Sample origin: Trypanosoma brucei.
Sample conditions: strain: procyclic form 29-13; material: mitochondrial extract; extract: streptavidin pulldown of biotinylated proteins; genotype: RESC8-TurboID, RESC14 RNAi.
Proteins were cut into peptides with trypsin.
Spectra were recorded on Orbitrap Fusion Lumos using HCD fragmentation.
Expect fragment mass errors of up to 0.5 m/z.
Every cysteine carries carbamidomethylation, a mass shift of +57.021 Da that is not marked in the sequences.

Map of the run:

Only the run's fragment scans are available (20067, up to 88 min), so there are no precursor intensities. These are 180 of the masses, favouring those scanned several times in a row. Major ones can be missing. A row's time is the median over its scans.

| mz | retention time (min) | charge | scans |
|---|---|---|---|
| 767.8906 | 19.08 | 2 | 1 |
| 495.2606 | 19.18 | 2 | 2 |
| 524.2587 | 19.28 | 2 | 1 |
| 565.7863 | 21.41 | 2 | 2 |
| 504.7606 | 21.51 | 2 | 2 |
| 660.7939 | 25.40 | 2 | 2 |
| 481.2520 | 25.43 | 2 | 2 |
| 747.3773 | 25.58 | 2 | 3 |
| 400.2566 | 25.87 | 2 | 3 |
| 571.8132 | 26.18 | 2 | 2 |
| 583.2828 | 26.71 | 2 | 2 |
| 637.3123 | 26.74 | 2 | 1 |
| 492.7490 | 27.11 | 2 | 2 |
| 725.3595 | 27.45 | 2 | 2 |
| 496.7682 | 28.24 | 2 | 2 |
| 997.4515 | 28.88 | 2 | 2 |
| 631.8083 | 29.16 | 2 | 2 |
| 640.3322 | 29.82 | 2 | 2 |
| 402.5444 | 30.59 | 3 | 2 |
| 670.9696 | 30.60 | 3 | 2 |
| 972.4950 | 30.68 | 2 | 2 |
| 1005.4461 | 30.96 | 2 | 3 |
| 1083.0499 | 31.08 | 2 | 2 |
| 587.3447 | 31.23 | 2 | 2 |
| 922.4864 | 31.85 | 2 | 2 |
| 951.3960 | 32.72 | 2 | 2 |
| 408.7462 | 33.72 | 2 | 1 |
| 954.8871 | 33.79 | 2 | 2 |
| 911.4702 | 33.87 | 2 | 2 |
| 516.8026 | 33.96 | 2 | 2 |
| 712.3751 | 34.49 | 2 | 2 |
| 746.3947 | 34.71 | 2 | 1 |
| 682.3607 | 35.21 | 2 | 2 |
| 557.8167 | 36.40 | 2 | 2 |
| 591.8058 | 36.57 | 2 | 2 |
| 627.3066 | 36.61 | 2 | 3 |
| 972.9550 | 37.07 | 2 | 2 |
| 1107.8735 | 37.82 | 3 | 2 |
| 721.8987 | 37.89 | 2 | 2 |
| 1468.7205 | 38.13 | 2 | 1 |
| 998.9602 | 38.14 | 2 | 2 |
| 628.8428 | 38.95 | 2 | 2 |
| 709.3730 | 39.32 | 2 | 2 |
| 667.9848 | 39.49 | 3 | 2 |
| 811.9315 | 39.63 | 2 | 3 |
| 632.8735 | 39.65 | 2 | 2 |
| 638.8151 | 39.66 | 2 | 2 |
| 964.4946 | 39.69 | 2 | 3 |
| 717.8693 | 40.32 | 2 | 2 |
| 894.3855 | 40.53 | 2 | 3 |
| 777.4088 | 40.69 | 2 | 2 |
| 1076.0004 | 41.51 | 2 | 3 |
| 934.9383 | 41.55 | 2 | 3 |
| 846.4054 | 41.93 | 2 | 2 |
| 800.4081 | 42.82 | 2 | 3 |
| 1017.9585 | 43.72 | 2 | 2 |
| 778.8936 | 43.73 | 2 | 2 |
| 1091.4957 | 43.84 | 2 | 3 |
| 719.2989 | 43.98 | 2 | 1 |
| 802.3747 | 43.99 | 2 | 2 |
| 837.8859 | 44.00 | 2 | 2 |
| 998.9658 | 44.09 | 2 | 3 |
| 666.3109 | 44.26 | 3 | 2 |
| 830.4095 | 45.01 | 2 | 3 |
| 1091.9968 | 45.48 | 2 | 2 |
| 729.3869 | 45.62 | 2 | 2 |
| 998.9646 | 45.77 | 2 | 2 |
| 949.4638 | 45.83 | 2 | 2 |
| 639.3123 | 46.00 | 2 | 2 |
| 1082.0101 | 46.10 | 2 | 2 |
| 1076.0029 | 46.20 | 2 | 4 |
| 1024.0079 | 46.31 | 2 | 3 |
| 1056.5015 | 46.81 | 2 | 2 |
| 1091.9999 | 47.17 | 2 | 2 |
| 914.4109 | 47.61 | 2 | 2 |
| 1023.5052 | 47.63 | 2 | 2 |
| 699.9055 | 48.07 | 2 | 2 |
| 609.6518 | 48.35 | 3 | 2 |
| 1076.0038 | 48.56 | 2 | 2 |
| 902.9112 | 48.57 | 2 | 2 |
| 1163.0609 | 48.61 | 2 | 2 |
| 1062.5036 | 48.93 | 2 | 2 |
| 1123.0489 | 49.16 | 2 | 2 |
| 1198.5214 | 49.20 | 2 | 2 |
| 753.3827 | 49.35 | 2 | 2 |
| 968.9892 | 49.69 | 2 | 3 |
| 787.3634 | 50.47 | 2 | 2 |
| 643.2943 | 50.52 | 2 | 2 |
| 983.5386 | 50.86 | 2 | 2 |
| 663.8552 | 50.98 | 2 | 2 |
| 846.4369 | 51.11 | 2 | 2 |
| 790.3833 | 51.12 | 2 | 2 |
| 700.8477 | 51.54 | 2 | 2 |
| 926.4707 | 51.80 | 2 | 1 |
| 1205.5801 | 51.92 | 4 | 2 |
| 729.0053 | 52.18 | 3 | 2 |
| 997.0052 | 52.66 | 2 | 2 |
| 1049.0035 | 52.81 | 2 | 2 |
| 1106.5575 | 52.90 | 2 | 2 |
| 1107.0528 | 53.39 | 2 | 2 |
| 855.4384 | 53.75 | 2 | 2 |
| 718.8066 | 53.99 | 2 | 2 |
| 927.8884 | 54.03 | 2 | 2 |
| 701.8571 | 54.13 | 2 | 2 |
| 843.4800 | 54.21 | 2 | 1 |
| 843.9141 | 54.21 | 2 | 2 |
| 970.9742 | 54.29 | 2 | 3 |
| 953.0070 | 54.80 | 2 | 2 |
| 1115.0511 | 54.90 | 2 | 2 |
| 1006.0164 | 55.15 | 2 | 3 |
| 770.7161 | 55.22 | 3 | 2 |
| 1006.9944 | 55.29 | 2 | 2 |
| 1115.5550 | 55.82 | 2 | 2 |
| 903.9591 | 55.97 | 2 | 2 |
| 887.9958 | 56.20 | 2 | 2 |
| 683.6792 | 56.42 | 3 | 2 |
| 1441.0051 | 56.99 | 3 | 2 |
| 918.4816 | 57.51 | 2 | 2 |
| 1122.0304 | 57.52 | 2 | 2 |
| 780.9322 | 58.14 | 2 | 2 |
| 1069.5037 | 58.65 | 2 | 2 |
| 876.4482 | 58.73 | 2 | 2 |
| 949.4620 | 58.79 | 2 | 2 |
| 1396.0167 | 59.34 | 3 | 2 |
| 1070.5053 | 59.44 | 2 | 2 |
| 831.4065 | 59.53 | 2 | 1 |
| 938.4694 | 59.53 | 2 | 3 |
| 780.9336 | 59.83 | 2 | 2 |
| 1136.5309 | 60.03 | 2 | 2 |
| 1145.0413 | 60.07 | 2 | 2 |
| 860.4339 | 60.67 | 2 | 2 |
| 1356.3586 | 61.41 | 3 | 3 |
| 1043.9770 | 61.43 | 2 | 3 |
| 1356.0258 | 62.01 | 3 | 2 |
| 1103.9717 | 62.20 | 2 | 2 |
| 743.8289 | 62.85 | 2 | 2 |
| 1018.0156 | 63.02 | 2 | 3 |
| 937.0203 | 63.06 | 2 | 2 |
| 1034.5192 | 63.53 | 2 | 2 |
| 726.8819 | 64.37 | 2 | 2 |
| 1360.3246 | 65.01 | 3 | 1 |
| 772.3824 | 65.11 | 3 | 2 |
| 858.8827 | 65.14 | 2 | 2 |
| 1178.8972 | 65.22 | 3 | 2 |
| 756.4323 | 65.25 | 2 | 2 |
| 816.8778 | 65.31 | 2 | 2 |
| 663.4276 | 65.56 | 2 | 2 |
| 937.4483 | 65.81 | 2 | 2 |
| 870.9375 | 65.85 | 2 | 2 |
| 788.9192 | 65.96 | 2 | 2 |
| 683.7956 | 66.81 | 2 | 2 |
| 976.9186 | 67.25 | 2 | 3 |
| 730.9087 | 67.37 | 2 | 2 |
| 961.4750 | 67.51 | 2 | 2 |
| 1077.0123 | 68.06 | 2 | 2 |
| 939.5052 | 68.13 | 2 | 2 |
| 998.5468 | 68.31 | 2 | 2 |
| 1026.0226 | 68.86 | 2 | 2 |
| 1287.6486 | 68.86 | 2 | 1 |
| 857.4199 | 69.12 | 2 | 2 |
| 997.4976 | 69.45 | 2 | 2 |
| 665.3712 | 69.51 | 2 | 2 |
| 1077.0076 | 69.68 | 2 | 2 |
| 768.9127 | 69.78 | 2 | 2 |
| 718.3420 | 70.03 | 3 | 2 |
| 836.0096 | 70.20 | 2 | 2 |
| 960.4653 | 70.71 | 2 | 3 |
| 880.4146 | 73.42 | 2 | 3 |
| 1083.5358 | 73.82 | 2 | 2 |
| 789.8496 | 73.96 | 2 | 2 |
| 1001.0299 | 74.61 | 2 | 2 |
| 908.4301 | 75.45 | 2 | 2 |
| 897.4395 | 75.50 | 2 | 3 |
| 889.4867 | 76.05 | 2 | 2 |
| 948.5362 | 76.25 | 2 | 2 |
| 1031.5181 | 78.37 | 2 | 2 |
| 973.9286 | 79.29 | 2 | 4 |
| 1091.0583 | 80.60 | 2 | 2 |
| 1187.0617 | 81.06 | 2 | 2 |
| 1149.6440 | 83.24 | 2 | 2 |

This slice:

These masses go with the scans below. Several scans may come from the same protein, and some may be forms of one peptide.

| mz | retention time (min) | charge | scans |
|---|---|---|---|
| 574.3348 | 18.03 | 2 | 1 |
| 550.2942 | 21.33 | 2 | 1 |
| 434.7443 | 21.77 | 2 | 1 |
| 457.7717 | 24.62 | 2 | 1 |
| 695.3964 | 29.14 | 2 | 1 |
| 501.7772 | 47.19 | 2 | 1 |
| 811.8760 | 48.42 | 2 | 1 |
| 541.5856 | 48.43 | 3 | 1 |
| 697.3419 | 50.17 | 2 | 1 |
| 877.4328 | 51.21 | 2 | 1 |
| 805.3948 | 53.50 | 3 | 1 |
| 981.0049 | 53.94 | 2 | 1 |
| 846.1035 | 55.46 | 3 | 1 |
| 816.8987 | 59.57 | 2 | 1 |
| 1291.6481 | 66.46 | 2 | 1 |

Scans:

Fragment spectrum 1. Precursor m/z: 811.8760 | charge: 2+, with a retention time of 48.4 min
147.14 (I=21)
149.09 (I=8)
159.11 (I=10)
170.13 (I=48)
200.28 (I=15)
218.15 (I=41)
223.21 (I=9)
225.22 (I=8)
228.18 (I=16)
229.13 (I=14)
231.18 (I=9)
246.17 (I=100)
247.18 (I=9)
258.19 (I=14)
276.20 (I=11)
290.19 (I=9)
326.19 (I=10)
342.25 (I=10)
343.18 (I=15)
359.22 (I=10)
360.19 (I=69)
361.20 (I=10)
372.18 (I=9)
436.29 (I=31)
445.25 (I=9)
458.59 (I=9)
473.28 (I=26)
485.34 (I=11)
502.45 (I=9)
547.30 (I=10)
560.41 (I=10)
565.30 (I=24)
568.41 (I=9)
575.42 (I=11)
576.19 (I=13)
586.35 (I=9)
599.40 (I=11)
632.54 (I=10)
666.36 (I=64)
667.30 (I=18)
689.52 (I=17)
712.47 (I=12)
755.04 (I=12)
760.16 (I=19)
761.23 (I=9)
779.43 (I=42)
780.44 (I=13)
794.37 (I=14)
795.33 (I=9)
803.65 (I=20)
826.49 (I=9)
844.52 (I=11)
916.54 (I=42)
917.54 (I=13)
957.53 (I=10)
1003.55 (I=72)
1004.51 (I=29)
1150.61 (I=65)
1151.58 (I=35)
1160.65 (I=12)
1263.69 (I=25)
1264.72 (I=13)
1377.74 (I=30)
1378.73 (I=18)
Fragment ions: 147.14 y1+ | 276.20 y2+ | 436.29 y3+ | 565.30 y4+ | 666.36 y5+ | 779.43 y6+ | 916.54 y7+ | 1003.55 y8+ | 502.45 y8++ | 1150.61 y9+ | 1263.69 y10+ | 632.54 y10++ | 1377.74 y11+ | 755.04 y12++ | 246.17 b2+ | 360.19 b3+ | 473.28 b4+ | 844.52 b7+ | 957.53 b8+ | 258.19 y2-H2O+ | 547.30 y4-H2O+ | 228.18 b2-H2O+ | 342.25 b3-H2O+ | 343.18 b3-NH3+ | 826.49 b7-H2O+ | 218.15 a2+ | 445.25 a4+ | 689.52 y11++ or b6-H2O+ | 361.20 b3+ M+1 | 667.30 y5+ M+1 | 780.44 y6+ M+1 | 917.54 y7+ M+1 | 1004.51 y8+ M+1 | 1151.58 y9+ M+1 | 1264.72 y10+ M+1 | 1378.73 y11+ M+1
What it could be:
* NMNLFSHITECEK | secure

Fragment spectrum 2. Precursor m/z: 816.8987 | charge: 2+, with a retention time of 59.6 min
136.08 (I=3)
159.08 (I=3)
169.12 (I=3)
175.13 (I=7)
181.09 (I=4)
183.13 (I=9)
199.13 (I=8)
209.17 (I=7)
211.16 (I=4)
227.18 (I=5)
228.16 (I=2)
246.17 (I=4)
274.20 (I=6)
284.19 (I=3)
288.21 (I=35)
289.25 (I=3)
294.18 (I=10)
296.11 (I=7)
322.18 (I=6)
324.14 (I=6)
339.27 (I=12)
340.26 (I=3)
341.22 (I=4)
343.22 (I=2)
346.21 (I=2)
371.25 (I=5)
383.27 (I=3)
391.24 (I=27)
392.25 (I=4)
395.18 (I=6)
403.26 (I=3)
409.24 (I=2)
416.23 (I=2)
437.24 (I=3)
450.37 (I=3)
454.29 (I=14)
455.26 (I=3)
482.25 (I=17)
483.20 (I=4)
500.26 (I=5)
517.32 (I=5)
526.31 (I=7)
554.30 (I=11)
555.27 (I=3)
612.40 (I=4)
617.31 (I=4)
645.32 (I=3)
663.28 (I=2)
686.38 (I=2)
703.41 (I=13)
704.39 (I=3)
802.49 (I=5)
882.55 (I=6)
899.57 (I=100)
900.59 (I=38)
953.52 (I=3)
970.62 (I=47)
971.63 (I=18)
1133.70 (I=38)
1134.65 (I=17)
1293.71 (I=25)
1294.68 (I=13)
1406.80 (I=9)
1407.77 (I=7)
Fragment ions: 175.13 y1+ | 288.21 y2+ | 403.26 y3+ | 517.32 y4+ | 703.41 y5+ | 802.49 y6+ | 899.57 y7+ | 450.37 y7++ | 970.62 y8+ | 1133.70 y9+ | 1293.71 y10+ | 1406.80 y11+ | 227.18 b2+ | 340.26 b3+ | 500.26 b4+ | 663.28 b5+ | 686.38 y5-NH3+ | 882.55 y7-NH3+ | 953.52 y8-NH3+ | 209.17 b2-H2O+ | 322.18 b3-H2O+ | 482.25 b4-H2O+ | 645.32 b5-H2O+ | 199.13 a2+ | 136.08 Imm-Y | 159.08 Imm-W | 483.20 b4-H2O+ M+1 | 704.39 y5+ M+1 | 900.59 y7+ M+1 | 971.63 y8+ M+1 | 1134.65 y9+ M+1 | 1294.68 y10+ M+1 | 1407.77 y11+ M+1
What it could be:
* EPLCYAPVWNDLR | secure

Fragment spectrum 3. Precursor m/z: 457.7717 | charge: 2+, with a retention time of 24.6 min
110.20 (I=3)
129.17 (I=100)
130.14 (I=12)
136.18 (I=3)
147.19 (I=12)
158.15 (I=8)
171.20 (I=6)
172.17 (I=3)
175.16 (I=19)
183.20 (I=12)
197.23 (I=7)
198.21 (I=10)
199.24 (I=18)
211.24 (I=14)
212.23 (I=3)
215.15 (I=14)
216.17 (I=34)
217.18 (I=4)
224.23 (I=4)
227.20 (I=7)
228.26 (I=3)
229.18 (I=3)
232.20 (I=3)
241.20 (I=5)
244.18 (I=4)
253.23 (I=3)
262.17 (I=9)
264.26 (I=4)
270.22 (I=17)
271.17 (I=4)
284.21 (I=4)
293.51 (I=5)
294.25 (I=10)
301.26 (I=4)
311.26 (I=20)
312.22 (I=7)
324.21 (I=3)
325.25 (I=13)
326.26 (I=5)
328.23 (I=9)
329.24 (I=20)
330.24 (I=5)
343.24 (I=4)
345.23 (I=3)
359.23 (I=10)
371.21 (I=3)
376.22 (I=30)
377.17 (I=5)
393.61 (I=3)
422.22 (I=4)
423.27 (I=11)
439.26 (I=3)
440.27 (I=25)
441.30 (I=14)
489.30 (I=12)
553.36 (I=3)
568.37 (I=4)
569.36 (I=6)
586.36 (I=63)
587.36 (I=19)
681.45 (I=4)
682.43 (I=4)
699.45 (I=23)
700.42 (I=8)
Fragment ions: 147.19 y1+ | 262.17 y2+ | 376.22 y3+ | 489.30 y4+ | 586.36 y5+ | 699.45 y6+ | 216.17 b2+ | 329.24 b3+ | 270.22 b5++ | 129.17 y1-H2O+ | 244.18 y2-H2O+ | 359.23 y3-NH3+ | 568.37 y5-H2O+ | 569.36 y5-NH3+ | 681.45 y6-H2O+ | 682.43 y6-NH3+ | 198.21 b2-H2O+ | 199.24 b2-NH3+ | 311.26 b3-H2O+ | 301.26 a3+ | 377.17 y3+ M+1 | 587.36 y5+ M+1 | 700.42 y6+ M+1
What it could be:
* SKLPLNDK | secure

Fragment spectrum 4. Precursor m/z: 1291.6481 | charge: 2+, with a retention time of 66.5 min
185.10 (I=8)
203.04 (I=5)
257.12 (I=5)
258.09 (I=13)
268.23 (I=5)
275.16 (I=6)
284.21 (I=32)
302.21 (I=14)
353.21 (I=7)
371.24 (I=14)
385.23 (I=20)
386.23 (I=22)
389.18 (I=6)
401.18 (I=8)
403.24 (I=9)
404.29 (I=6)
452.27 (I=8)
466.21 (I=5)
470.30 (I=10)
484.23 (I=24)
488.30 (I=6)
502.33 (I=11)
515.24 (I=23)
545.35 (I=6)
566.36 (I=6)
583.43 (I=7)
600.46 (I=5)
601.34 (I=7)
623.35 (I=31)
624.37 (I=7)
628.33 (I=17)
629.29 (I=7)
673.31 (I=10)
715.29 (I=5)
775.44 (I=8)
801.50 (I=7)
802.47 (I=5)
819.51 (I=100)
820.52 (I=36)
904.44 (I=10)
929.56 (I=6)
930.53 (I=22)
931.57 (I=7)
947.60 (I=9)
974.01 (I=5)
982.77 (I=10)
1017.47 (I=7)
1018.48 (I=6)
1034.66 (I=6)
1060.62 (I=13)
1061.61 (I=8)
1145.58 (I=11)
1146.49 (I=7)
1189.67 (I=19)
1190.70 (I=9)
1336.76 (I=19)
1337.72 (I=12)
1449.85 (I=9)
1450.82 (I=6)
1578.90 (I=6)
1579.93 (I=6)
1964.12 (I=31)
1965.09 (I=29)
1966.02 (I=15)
Fragment ions: 275.16 y2+ | 403.24 y3+ | 566.36 y4+ | 623.35 y5+ | 819.51 y7+ | 947.60 y8+ | 1060.62 y9+ | 1189.67 y10+ | 1336.76 y11+ | 1449.85 y12+ | 1578.90 y13+ | 1964.12 y16+ | 982.77 y16++ | 203.04 b2+ | 302.21 b3+ | 401.18 b4+ | 488.30 b5+ | 257.12 y2-H2O+ | 258.09 y2-NH3+ | 385.23 y3-H2O+ | 386.23 y3-NH3+ | 801.50 y7-H2O+ | 929.56 y8-H2O+ | 930.53 y8-NH3+ | 185.10 b2-H2O+ | 284.21 b3-H2O+ | 470.30 b5-H2O+ | 601.34 b6-H2O+ | 624.37 y5+ M+1 | 820.52 y7+ M+1 | 931.57 y8-NH3+ M+1 | 1061.61 y9+ M+1 | 1190.70 y10+ M+1 | 1337.72 y11+ M+1 | 1450.82 y12+ M+1 | 1579.93 y13+ M+1 | 1965.09 y16+ M+1
What it could be:
* TTVVSMPCQELFELQPVGYQQK | secure

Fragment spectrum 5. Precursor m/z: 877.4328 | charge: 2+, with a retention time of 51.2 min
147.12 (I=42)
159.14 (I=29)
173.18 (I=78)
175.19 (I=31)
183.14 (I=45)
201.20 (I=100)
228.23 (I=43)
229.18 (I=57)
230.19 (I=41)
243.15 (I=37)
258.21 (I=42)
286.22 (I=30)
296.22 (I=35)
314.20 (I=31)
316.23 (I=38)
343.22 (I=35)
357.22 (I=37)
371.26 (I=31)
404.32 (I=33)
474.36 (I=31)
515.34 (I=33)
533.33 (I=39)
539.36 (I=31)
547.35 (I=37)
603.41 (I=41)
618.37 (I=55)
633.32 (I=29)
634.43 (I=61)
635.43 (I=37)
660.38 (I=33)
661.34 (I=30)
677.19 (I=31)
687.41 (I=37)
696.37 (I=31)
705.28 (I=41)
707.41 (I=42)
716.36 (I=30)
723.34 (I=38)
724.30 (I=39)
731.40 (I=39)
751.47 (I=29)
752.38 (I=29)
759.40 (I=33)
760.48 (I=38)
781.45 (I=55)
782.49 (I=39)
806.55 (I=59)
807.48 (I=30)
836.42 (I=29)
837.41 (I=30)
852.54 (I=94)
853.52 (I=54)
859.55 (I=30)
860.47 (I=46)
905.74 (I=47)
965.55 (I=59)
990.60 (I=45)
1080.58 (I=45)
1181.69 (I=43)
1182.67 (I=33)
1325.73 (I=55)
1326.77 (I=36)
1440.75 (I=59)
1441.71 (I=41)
Fragment ions: 147.12 y1+ | 404.32 y4+ | 533.33 y5+ | 634.43 y6+ | 781.45 y7+ | 852.54 y8+ | 965.55 y9+ | 1080.58 y10+ | 1181.69 y11+ | 1325.73 y13+ | 1440.75 y14+ | 201.20 b2+ | 314.20 b3+ | 173.18 a2+ | 286.22 a3+ | 853.52 y8+ M+1 | 1182.67 y11+ M+1 | 1326.77 y13+ M+1 | 1441.71 y14+ M+1
What it could be:
* ISIDGSTDIAFTEDAAK | secure

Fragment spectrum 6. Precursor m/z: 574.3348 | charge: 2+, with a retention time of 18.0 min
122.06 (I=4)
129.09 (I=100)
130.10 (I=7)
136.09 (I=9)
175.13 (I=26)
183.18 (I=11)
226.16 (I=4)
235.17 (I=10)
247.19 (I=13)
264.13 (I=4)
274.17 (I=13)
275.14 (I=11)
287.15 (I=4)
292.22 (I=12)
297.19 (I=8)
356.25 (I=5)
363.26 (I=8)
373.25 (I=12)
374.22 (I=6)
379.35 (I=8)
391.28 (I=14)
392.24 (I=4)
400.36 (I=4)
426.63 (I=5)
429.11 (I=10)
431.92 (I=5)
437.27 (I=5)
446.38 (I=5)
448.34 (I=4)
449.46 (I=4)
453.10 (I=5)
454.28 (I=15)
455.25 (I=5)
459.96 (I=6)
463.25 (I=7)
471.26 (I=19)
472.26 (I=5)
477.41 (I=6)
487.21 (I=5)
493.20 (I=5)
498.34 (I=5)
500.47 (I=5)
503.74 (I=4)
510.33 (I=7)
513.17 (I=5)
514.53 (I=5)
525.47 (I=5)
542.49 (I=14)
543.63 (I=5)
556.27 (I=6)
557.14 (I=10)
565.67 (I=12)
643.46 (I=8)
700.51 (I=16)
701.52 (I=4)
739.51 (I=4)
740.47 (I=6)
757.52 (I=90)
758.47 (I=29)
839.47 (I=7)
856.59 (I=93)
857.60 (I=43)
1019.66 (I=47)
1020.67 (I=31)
Fragment ions: 175.13 y1+ | 471.26 y4+ | 542.49 y5+ | 643.46 y6+ | 700.51 y7+ | 757.52 y8+ | 856.59 y9+ | 429.11 y9++ | 1019.66 y10+ | 510.33 y10++ | 292.22 b2+ | 391.28 b3+ | 448.34 b4+ | 356.25 y3-H2O+ | 454.28 y4-NH3+ | 525.47 y5-NH3+ | 739.51 y8-H2O+ | 740.47 y8-NH3+ | 839.47 y9-NH3+ | 274.17 b2-H2O+ | 373.25 b3-H2O+ | 363.26 a3+ | 565.67 p-H2O++ | 136.09 Imm-Y | 392.24 b3+ M+1 | 455.25 y4-NH3+ M+1 | 472.26 y4+ M+1 | 543.63 y5+ M+1 | 701.52 y7+ M+1 | 758.47 y8+ M+1 | 857.60 y9+ M+1 | 1020.67 y10+ M+1
What it could be:
* KYVGGTAPAKR | secure

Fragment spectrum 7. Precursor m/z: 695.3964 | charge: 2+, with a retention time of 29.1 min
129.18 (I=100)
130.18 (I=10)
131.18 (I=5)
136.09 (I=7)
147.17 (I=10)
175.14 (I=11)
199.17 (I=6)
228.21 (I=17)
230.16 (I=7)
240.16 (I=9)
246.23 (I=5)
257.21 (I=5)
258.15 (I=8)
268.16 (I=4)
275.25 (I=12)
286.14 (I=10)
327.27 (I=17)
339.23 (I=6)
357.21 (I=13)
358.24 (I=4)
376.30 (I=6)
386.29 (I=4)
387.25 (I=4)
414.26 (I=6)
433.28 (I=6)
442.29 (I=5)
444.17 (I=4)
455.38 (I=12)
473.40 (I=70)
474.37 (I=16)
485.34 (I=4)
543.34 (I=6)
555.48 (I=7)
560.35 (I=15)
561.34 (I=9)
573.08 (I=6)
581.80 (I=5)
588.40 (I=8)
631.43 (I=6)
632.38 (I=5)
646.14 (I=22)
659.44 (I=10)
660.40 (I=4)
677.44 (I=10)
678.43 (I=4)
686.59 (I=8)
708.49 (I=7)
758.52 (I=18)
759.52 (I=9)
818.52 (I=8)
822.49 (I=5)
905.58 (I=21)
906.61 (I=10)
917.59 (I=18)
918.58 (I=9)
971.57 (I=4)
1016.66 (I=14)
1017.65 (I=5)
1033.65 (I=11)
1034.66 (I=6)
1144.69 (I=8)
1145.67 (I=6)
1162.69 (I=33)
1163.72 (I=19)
Fragment ions: 147.17 y1+ | 275.25 y2+ | 376.30 y3+ | 473.40 y4+ | 588.40 y5+ | 758.52 y7+ | 905.58 y8+ | 1033.65 y9+ | 1162.69 y10+ | 581.80 y10++ | 646.14 y11++ | 228.21 b2+ | 357.21 b3+ | 485.34 b4+ | 632.38 b5+ | 917.59 b8+ | 129.18 y1-H2O+ | 257.21 y2-H2O+ | 258.15 y2-NH3+ | 455.38 y4-H2O+ | 1016.66 y9-NH3+ | 1144.69 y10-H2O+ | 339.23 b3-H2O+ | 686.59 p-H2O++ | 474.37 y4+ M+1 | 759.52 y7+ M+1 | 906.61 y8+ M+1 | 918.58 b8+ M+1 | 1017.65 y9-NH3+ M+1 | 1034.66 y9+ M+1 | 1163.72 y10+ M+1
What it could be:
* VKEQFGLDPTKK | secure

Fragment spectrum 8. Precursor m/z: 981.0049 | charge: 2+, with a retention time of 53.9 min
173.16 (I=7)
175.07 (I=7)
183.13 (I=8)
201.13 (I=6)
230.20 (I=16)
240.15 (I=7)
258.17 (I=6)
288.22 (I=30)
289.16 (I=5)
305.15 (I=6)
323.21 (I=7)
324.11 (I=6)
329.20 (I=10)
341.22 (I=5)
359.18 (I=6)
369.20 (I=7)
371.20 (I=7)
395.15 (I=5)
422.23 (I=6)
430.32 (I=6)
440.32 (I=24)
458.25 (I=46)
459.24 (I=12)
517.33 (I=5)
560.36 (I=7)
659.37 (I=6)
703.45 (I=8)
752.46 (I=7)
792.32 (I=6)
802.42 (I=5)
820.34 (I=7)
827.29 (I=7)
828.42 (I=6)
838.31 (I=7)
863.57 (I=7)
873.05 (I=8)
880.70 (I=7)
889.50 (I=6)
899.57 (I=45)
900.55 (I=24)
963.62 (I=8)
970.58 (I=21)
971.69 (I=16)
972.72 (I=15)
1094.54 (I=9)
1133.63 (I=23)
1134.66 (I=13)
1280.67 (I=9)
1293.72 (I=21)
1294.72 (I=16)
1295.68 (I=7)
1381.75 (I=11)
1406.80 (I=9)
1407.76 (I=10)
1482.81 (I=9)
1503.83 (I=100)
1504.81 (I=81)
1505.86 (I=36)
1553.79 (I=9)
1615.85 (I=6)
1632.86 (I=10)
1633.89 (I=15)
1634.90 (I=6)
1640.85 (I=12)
Relative to scan 2, this peptide measures about 328.21 Da heavier. Shared peaks include scan 2's y4+, y5+, y6+, y7+, y8+, y9+, y10+ and y11+.
Fragment ions: 175.07 y1+ | 288.22 y2+ | 517.33 y4+ | 703.45 y5+ | 802.42 y6+ | 899.57 y7+ | 970.58 y8+ | 1133.63 y9+ | 1293.72 y10+ | 1406.80 y11+ | 1503.83 y12+ | 752.46 y12++ | 1632.86 y13+ | 201.13 b2+ | 329.20 b3+ | 458.25 b4+ | 1615.85 y13-NH3+ | 183.13 b2-H2O+ | 440.32 b4-H2O+ | 173.16 a2+ | 430.32 a4+ | 963.62 a8+ | 459.24 b4+ M+1 | 900.55 y7+ M+1 | 971.69 y8+ M+1 | 1134.66 y9+ M+1 | 1294.72 y10+ M+1 | 1407.76 y11+ M+1 | 1504.81 y12+ M+1
What it could be:
* VTKEPLCYAPVWNDLR | secure

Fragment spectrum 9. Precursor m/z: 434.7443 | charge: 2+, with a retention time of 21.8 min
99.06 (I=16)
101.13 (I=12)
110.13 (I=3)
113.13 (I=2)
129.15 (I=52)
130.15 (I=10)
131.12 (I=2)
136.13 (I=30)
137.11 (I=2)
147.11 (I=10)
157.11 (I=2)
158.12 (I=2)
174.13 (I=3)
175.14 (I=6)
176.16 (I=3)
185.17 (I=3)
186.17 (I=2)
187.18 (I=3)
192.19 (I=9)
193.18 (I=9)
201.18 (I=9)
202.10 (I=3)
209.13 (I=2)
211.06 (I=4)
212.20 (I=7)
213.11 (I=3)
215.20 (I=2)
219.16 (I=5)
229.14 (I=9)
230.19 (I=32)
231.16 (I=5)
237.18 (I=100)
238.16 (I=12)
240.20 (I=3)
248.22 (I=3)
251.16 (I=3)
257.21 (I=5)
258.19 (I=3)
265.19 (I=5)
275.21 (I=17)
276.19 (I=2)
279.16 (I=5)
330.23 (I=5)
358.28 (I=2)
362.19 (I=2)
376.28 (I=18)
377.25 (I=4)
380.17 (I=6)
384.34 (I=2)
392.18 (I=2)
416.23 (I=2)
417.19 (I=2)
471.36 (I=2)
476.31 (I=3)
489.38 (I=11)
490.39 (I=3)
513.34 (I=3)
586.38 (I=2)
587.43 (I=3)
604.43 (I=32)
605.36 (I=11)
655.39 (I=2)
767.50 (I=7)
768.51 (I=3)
Fragment ions: 147.11 y1+ | 275.21 y2+ | 376.28 y3+ | 489.38 y4+ | 604.43 y5+ | 767.50 y6+ | 265.19 b2+ | 380.17 b3+ | 129.15 y1-H2O+ | 257.21 y2-H2O+ | 358.28 y3-H2O+ | 471.36 y4-H2O+ | 586.38 y5-H2O+ | 587.43 y5-NH3+ | 362.19 b3-H2O+ | 237.18 a2+ | 136.13 Imm-Y | 377.25 y3+ M+1 | 490.39 y4+ M+1 | 605.36 y5+ M+1 | 768.51 y6+ M+1
What it could be:
* TYDITKK | secure

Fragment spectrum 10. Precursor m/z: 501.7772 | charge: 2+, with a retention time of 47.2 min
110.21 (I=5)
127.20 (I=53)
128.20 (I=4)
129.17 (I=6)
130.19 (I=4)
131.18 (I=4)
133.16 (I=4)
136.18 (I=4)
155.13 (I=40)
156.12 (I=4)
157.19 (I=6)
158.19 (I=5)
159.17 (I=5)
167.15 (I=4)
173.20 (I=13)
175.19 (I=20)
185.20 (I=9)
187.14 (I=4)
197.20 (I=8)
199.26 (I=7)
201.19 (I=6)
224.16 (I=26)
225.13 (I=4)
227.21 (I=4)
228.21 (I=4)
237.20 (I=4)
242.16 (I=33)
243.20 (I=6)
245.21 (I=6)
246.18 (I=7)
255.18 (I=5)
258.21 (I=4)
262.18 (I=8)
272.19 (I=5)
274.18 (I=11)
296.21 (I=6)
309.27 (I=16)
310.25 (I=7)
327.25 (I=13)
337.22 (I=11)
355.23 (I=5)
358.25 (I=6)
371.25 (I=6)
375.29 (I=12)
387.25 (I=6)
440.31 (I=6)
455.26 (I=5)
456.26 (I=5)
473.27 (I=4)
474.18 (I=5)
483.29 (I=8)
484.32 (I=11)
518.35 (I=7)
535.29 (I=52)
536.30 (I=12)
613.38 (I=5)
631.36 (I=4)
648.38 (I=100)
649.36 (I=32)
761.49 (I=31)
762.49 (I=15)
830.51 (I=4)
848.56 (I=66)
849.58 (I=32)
Fragment ions: 175.19 y1+ | 262.18 y2+ | 375.29 y3+ | 535.29 y4+ | 648.38 y5+ | 761.49 y6+ | 848.56 y7+ | 473.27 y8++ | 155.13 b2+ | 242.16 b3+ | 355.23 b4+ | 157.19 y1-H2O+ | 245.21 y2-NH3+ | 358.25 y3-NH3+ | 518.35 y4-NH3+ | 631.36 y5-NH3+ | 830.51 y7-H2O+ | 224.16 b3-H2O+ | 337.22 b4-H2O+ | 127.20 a2+ | 327.25 a4+ | 440.31 a5+ | 536.30 y4+ M+1 | 649.36 y5+ M+1 | 762.49 y6+ M+1 | 849.58 y7+ M+1
What it could be:
* GPSILCLSR | secure

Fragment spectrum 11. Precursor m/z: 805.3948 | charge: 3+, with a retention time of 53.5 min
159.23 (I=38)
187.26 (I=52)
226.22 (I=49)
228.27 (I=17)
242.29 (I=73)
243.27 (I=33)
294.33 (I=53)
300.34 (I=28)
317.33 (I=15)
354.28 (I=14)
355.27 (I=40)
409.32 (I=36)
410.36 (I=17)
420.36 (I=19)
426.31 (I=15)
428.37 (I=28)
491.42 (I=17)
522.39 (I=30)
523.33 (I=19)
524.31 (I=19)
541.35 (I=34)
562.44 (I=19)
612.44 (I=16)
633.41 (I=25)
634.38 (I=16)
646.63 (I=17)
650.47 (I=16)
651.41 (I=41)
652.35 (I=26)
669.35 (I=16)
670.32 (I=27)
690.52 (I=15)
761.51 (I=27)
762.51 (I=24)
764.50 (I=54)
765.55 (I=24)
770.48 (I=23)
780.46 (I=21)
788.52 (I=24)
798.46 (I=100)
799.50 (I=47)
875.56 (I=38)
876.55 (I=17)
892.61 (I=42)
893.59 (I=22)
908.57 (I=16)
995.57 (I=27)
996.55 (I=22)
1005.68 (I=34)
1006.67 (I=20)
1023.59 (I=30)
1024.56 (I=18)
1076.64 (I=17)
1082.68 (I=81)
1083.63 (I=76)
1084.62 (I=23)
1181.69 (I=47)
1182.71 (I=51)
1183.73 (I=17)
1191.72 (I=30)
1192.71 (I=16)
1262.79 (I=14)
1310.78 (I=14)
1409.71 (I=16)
Fragment ions: 294.33 y2+ | 409.32 y3+ | 650.47 y5+ | 764.50 y6+ | 892.61 y7+ | 1005.68 y8+ | 1076.64 y9+ | 1191.72 y10+ | 1262.79 y11+ | 651.41 b5+ | 798.46 b6+ | 1023.59 b8+ | 612.44 b10++ | 1409.71 b12+ | 875.56 y7-NH3+ | 780.46 b6-H2O+ | 770.48 a6+ | 522.39 y4+ or b4+ | 633.41 b5-H2O+ or y5-NH3+ | 765.55 y6+ M+1 | 799.50 b6+ M+1 | 876.55 y7-NH3+ M+1 | 893.59 y7+ M+1 | 1006.67 y8+ M+1 | 1024.56 b8+ M+1 | 1192.71 y10+ M+1
What it could be:
* KYTEEFPQEADALQNQLDFK | secure

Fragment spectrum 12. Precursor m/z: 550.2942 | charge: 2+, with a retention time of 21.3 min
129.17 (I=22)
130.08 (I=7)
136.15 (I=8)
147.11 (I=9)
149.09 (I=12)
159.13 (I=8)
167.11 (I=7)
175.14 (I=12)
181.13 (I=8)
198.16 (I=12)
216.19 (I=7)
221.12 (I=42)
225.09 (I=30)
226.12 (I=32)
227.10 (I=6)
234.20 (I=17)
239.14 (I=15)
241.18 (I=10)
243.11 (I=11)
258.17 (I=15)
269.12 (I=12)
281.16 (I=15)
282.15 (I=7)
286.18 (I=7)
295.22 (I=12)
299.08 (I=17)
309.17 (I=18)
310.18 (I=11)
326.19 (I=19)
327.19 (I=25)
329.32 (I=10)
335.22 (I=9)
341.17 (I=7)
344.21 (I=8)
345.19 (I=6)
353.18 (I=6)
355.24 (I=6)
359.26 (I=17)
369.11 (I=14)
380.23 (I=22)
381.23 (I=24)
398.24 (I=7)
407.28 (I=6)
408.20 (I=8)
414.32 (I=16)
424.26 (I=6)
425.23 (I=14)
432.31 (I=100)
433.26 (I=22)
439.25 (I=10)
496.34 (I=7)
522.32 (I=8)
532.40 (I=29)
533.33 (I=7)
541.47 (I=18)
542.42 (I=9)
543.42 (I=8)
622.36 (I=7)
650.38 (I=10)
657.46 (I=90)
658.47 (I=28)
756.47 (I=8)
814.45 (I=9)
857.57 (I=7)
Fragment ions: 147.11 y1+ | 234.20 y2+ | 335.22 y3+ | 432.31 y4+ | 657.46 y6+ | 329.32 y6++ | 756.47 y7+ | 857.57 y8+ | 243.11 b2+ | 344.21 b3+ | 129.17 y1-H2O+ | 216.19 y2-H2O+ | 414.32 y4-H2O+ | 225.09 b2-H2O+ | 226.12 b2-NH3+ | 326.19 b3-H2O+ | 327.19 b3-NH3+ | 425.23 b4-H2O+ | 522.32 b5-H2O+ | 650.38 b6-H2O+ | 541.47 p-H2O++ | 433.26 y4+ M+1 | 658.47 y6+ M+1
What it could be:
* QNTVPQPTSK | secure

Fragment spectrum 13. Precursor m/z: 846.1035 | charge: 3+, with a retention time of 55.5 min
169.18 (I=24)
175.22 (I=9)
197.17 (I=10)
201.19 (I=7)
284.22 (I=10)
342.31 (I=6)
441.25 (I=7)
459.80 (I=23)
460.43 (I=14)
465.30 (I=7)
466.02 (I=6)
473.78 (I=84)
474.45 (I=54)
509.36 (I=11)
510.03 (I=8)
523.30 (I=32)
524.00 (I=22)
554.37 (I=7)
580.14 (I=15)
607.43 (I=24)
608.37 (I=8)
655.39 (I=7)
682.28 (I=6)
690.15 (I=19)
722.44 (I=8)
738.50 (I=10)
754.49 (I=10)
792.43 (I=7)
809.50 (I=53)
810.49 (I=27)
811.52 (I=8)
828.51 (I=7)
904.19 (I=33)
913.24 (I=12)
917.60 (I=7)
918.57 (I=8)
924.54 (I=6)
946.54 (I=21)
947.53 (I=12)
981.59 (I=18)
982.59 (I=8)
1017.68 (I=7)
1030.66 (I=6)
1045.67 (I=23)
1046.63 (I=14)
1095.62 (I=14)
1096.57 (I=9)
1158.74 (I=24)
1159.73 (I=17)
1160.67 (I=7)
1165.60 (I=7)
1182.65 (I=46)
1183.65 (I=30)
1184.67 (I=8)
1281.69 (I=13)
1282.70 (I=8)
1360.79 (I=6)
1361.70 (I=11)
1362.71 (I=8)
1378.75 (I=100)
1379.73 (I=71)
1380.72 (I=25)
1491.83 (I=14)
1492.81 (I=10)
Fragment ions: 175.22 y1+ | 460.43 y4+ | 607.43 y5+ | 722.44 y6+ | 924.54 y8+ | 981.59 y9+ | 1095.62 y10+ | 1182.65 y11+ | 1281.69 y12+ | 1378.75 y13+ | 690.15 y13++ | 1491.83 y14+ | 946.54 b8+ | 473.78 b8++ | 1045.67 b9+ | 523.30 b9++ | 1158.74 b10+ | 580.14 b10++ | 342.31 y3-NH3+ | 1165.60 y11-NH3+ | 1360.79 y13-H2O+ | 1361.70 y13-NH3+ | 918.57 a8+ | 1017.68 a9+ | 809.50 y7+ or b7+ | 608.37 y5+ M+1 | 947.53 b8+ M+1 | 982.59 y9+ M+1 | 1046.63 b9+ M+1 | 1096.57 y10+ M+1 | 1159.73 b10+ M+1 | 1183.65 y11+ M+1 | 1282.70 y12+ M+1 | 1362.71 y13-NH3+ M+1 | 1379.73 y13+ M+1 | 1492.81 y14+ M+1
What it could be:
* KYEALGFHVIPVSNGDSDFTALR | secure

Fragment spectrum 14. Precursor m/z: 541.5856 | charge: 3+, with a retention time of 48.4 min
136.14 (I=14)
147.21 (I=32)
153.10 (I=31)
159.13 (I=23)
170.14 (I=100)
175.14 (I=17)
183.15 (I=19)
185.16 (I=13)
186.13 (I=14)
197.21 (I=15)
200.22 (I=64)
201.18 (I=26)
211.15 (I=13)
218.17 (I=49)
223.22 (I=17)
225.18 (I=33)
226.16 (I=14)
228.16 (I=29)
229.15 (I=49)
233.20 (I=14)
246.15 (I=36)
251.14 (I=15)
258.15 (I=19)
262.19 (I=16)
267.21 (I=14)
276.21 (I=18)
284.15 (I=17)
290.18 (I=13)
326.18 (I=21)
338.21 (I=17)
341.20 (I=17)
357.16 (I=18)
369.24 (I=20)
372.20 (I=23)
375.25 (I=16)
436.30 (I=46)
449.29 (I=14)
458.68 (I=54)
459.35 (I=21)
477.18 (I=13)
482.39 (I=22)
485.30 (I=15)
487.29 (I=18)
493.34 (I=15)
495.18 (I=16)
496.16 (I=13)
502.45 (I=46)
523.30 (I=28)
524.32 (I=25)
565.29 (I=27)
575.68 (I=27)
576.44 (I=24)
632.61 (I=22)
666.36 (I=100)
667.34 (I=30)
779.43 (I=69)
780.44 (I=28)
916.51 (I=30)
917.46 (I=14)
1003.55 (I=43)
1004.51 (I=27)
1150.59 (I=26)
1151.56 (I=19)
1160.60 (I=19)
Same neutral mass as scan 1, at another charge and at about the same time. Recurring here: that scan's y4+, y5+, y6+, y7+, y8+, y8++, y9+ and y10++.
Fragment ions: 147.21 y1+ | 276.21 y2+ | 436.30 y3+ | 565.29 y4+ | 666.36 y5+ | 779.43 y6+ | 916.51 y7+ | 458.68 y7++ | 1003.55 y8+ | 502.45 y8++ | 1150.59 y9+ | 632.61 y10++ | 246.15 b2+ | 228.16 b2-H2O+ | 229.15 b2-NH3+ | 218.17 a2+ | 667.34 y5+ M+1 | 780.44 y6+ M+1 | 917.46 y7+ M+1 | 1004.51 y8+ M+1 | 1151.56 y9+ M+1
What it could be:
* NMNLFSHITECEK | secure

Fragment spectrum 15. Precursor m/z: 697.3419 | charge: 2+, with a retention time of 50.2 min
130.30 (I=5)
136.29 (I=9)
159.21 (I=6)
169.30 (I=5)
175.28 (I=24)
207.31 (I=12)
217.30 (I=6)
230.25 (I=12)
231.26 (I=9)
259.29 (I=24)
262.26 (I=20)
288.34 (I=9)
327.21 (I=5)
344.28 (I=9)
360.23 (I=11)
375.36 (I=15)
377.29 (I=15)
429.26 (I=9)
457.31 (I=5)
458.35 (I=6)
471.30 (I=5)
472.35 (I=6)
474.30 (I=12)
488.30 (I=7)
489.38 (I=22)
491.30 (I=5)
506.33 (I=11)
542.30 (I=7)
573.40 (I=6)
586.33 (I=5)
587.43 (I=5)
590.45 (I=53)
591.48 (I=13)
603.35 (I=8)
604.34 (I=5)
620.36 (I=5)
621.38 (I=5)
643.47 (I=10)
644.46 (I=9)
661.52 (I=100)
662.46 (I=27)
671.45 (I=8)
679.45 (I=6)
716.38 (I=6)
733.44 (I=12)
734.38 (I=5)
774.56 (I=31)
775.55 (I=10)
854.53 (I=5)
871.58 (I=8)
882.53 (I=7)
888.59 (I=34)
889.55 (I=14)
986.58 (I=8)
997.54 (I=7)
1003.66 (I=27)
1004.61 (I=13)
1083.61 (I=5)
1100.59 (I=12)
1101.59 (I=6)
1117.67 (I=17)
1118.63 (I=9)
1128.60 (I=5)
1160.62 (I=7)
Fragment ions: 175.28 y1+ | 288.34 y2+ | 375.36 y3+ | 489.38 y4+ | 590.45 y5+ | 661.52 y6+ | 774.56 y7+ | 888.59 y8+ | 1003.66 y9+ | 1117.67 y10+ | 130.30 b1+ | 506.33 b4+ | 620.36 b5+ | 733.44 b6+ | 471.30 y4-H2O+ | 472.35 y4-NH3+ | 573.40 y5-NH3+ | 643.47 y6-H2O+ | 871.58 y8-NH3+ | 986.58 y9-NH3+ | 1100.59 y10-NH3+ | 259.29 b2-H2O+ | 488.30 b4-H2O+ | 603.35 b5-NH3+ | 716.38 b6-NH3+ | 591.48 y5+ M+1 | 662.46 y6+ M+1 | 734.38 b6+ M+1 | 775.55 y7+ M+1 | 889.55 y8+ M+1 | 1004.61 y9+ M+1 | 1101.59 y10-NH3+ M+1 | 1118.63 y10+ M+1
What it could be:
* (+42.01)-SFNDNLATNSIR | secure

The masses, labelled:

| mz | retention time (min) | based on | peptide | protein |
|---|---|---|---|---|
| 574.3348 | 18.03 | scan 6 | KYVGGTAPAKR | Tb08.11J15.550 |
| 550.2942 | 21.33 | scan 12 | QNTVPQPTSK | Tb08.11J15.550 |
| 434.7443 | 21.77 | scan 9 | TYDITKK | GK |
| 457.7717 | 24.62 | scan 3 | SKLPLNDK | Tb08.11J15.550 |
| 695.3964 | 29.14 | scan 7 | VKEQFGLDPTKK | Tb08.11J15.550 |
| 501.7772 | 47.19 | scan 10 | GPSILCLSR | Tb08.11J15.550 |
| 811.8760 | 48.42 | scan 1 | NMNLFSHITECEK | GK |
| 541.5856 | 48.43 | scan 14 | NMNLFSHITECEK | GK |
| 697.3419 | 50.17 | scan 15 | (+42.01)-SFNDNLATNSIR | Tb08.11J15.550 |
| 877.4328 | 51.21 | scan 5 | ISIDGSTDIAFTEDAAK | Tb08.11J15.550 |
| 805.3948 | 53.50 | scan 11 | KYTEEFPQEADALQNQLDFK | Tb08.11J15.550 |
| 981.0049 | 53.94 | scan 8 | VTKEPLCYAPVWNDLR | GK |
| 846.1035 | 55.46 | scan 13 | KYEALGFHVIPVSNGDSDFTALR | Tb08.11J15.550 |
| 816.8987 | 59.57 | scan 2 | EPLCYAPVWNDLR | GK |
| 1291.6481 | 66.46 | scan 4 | TTVVSMPCQELFELQPVGYQQK | Tb08.11J15.550 |

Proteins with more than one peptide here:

- Scans 1, 2, 8, 9 and 14: 4 peptides of Glycerol kinase, glycosomal (GK, Q9NJP9). These scans cover residues 93-115 and 330-342 of its 512 residues.
- Scans 3, 4, 5, 6, 7, 10, 11, 12, 13 and 15: 10 peptides of Transketolase (Tb08.11J15.550, Q57YL8). These scans cover residues 2-13, 188-227, 274-285, 316-335, 342-349, 511-529, 573-594 and 656-666 of its 669 residues.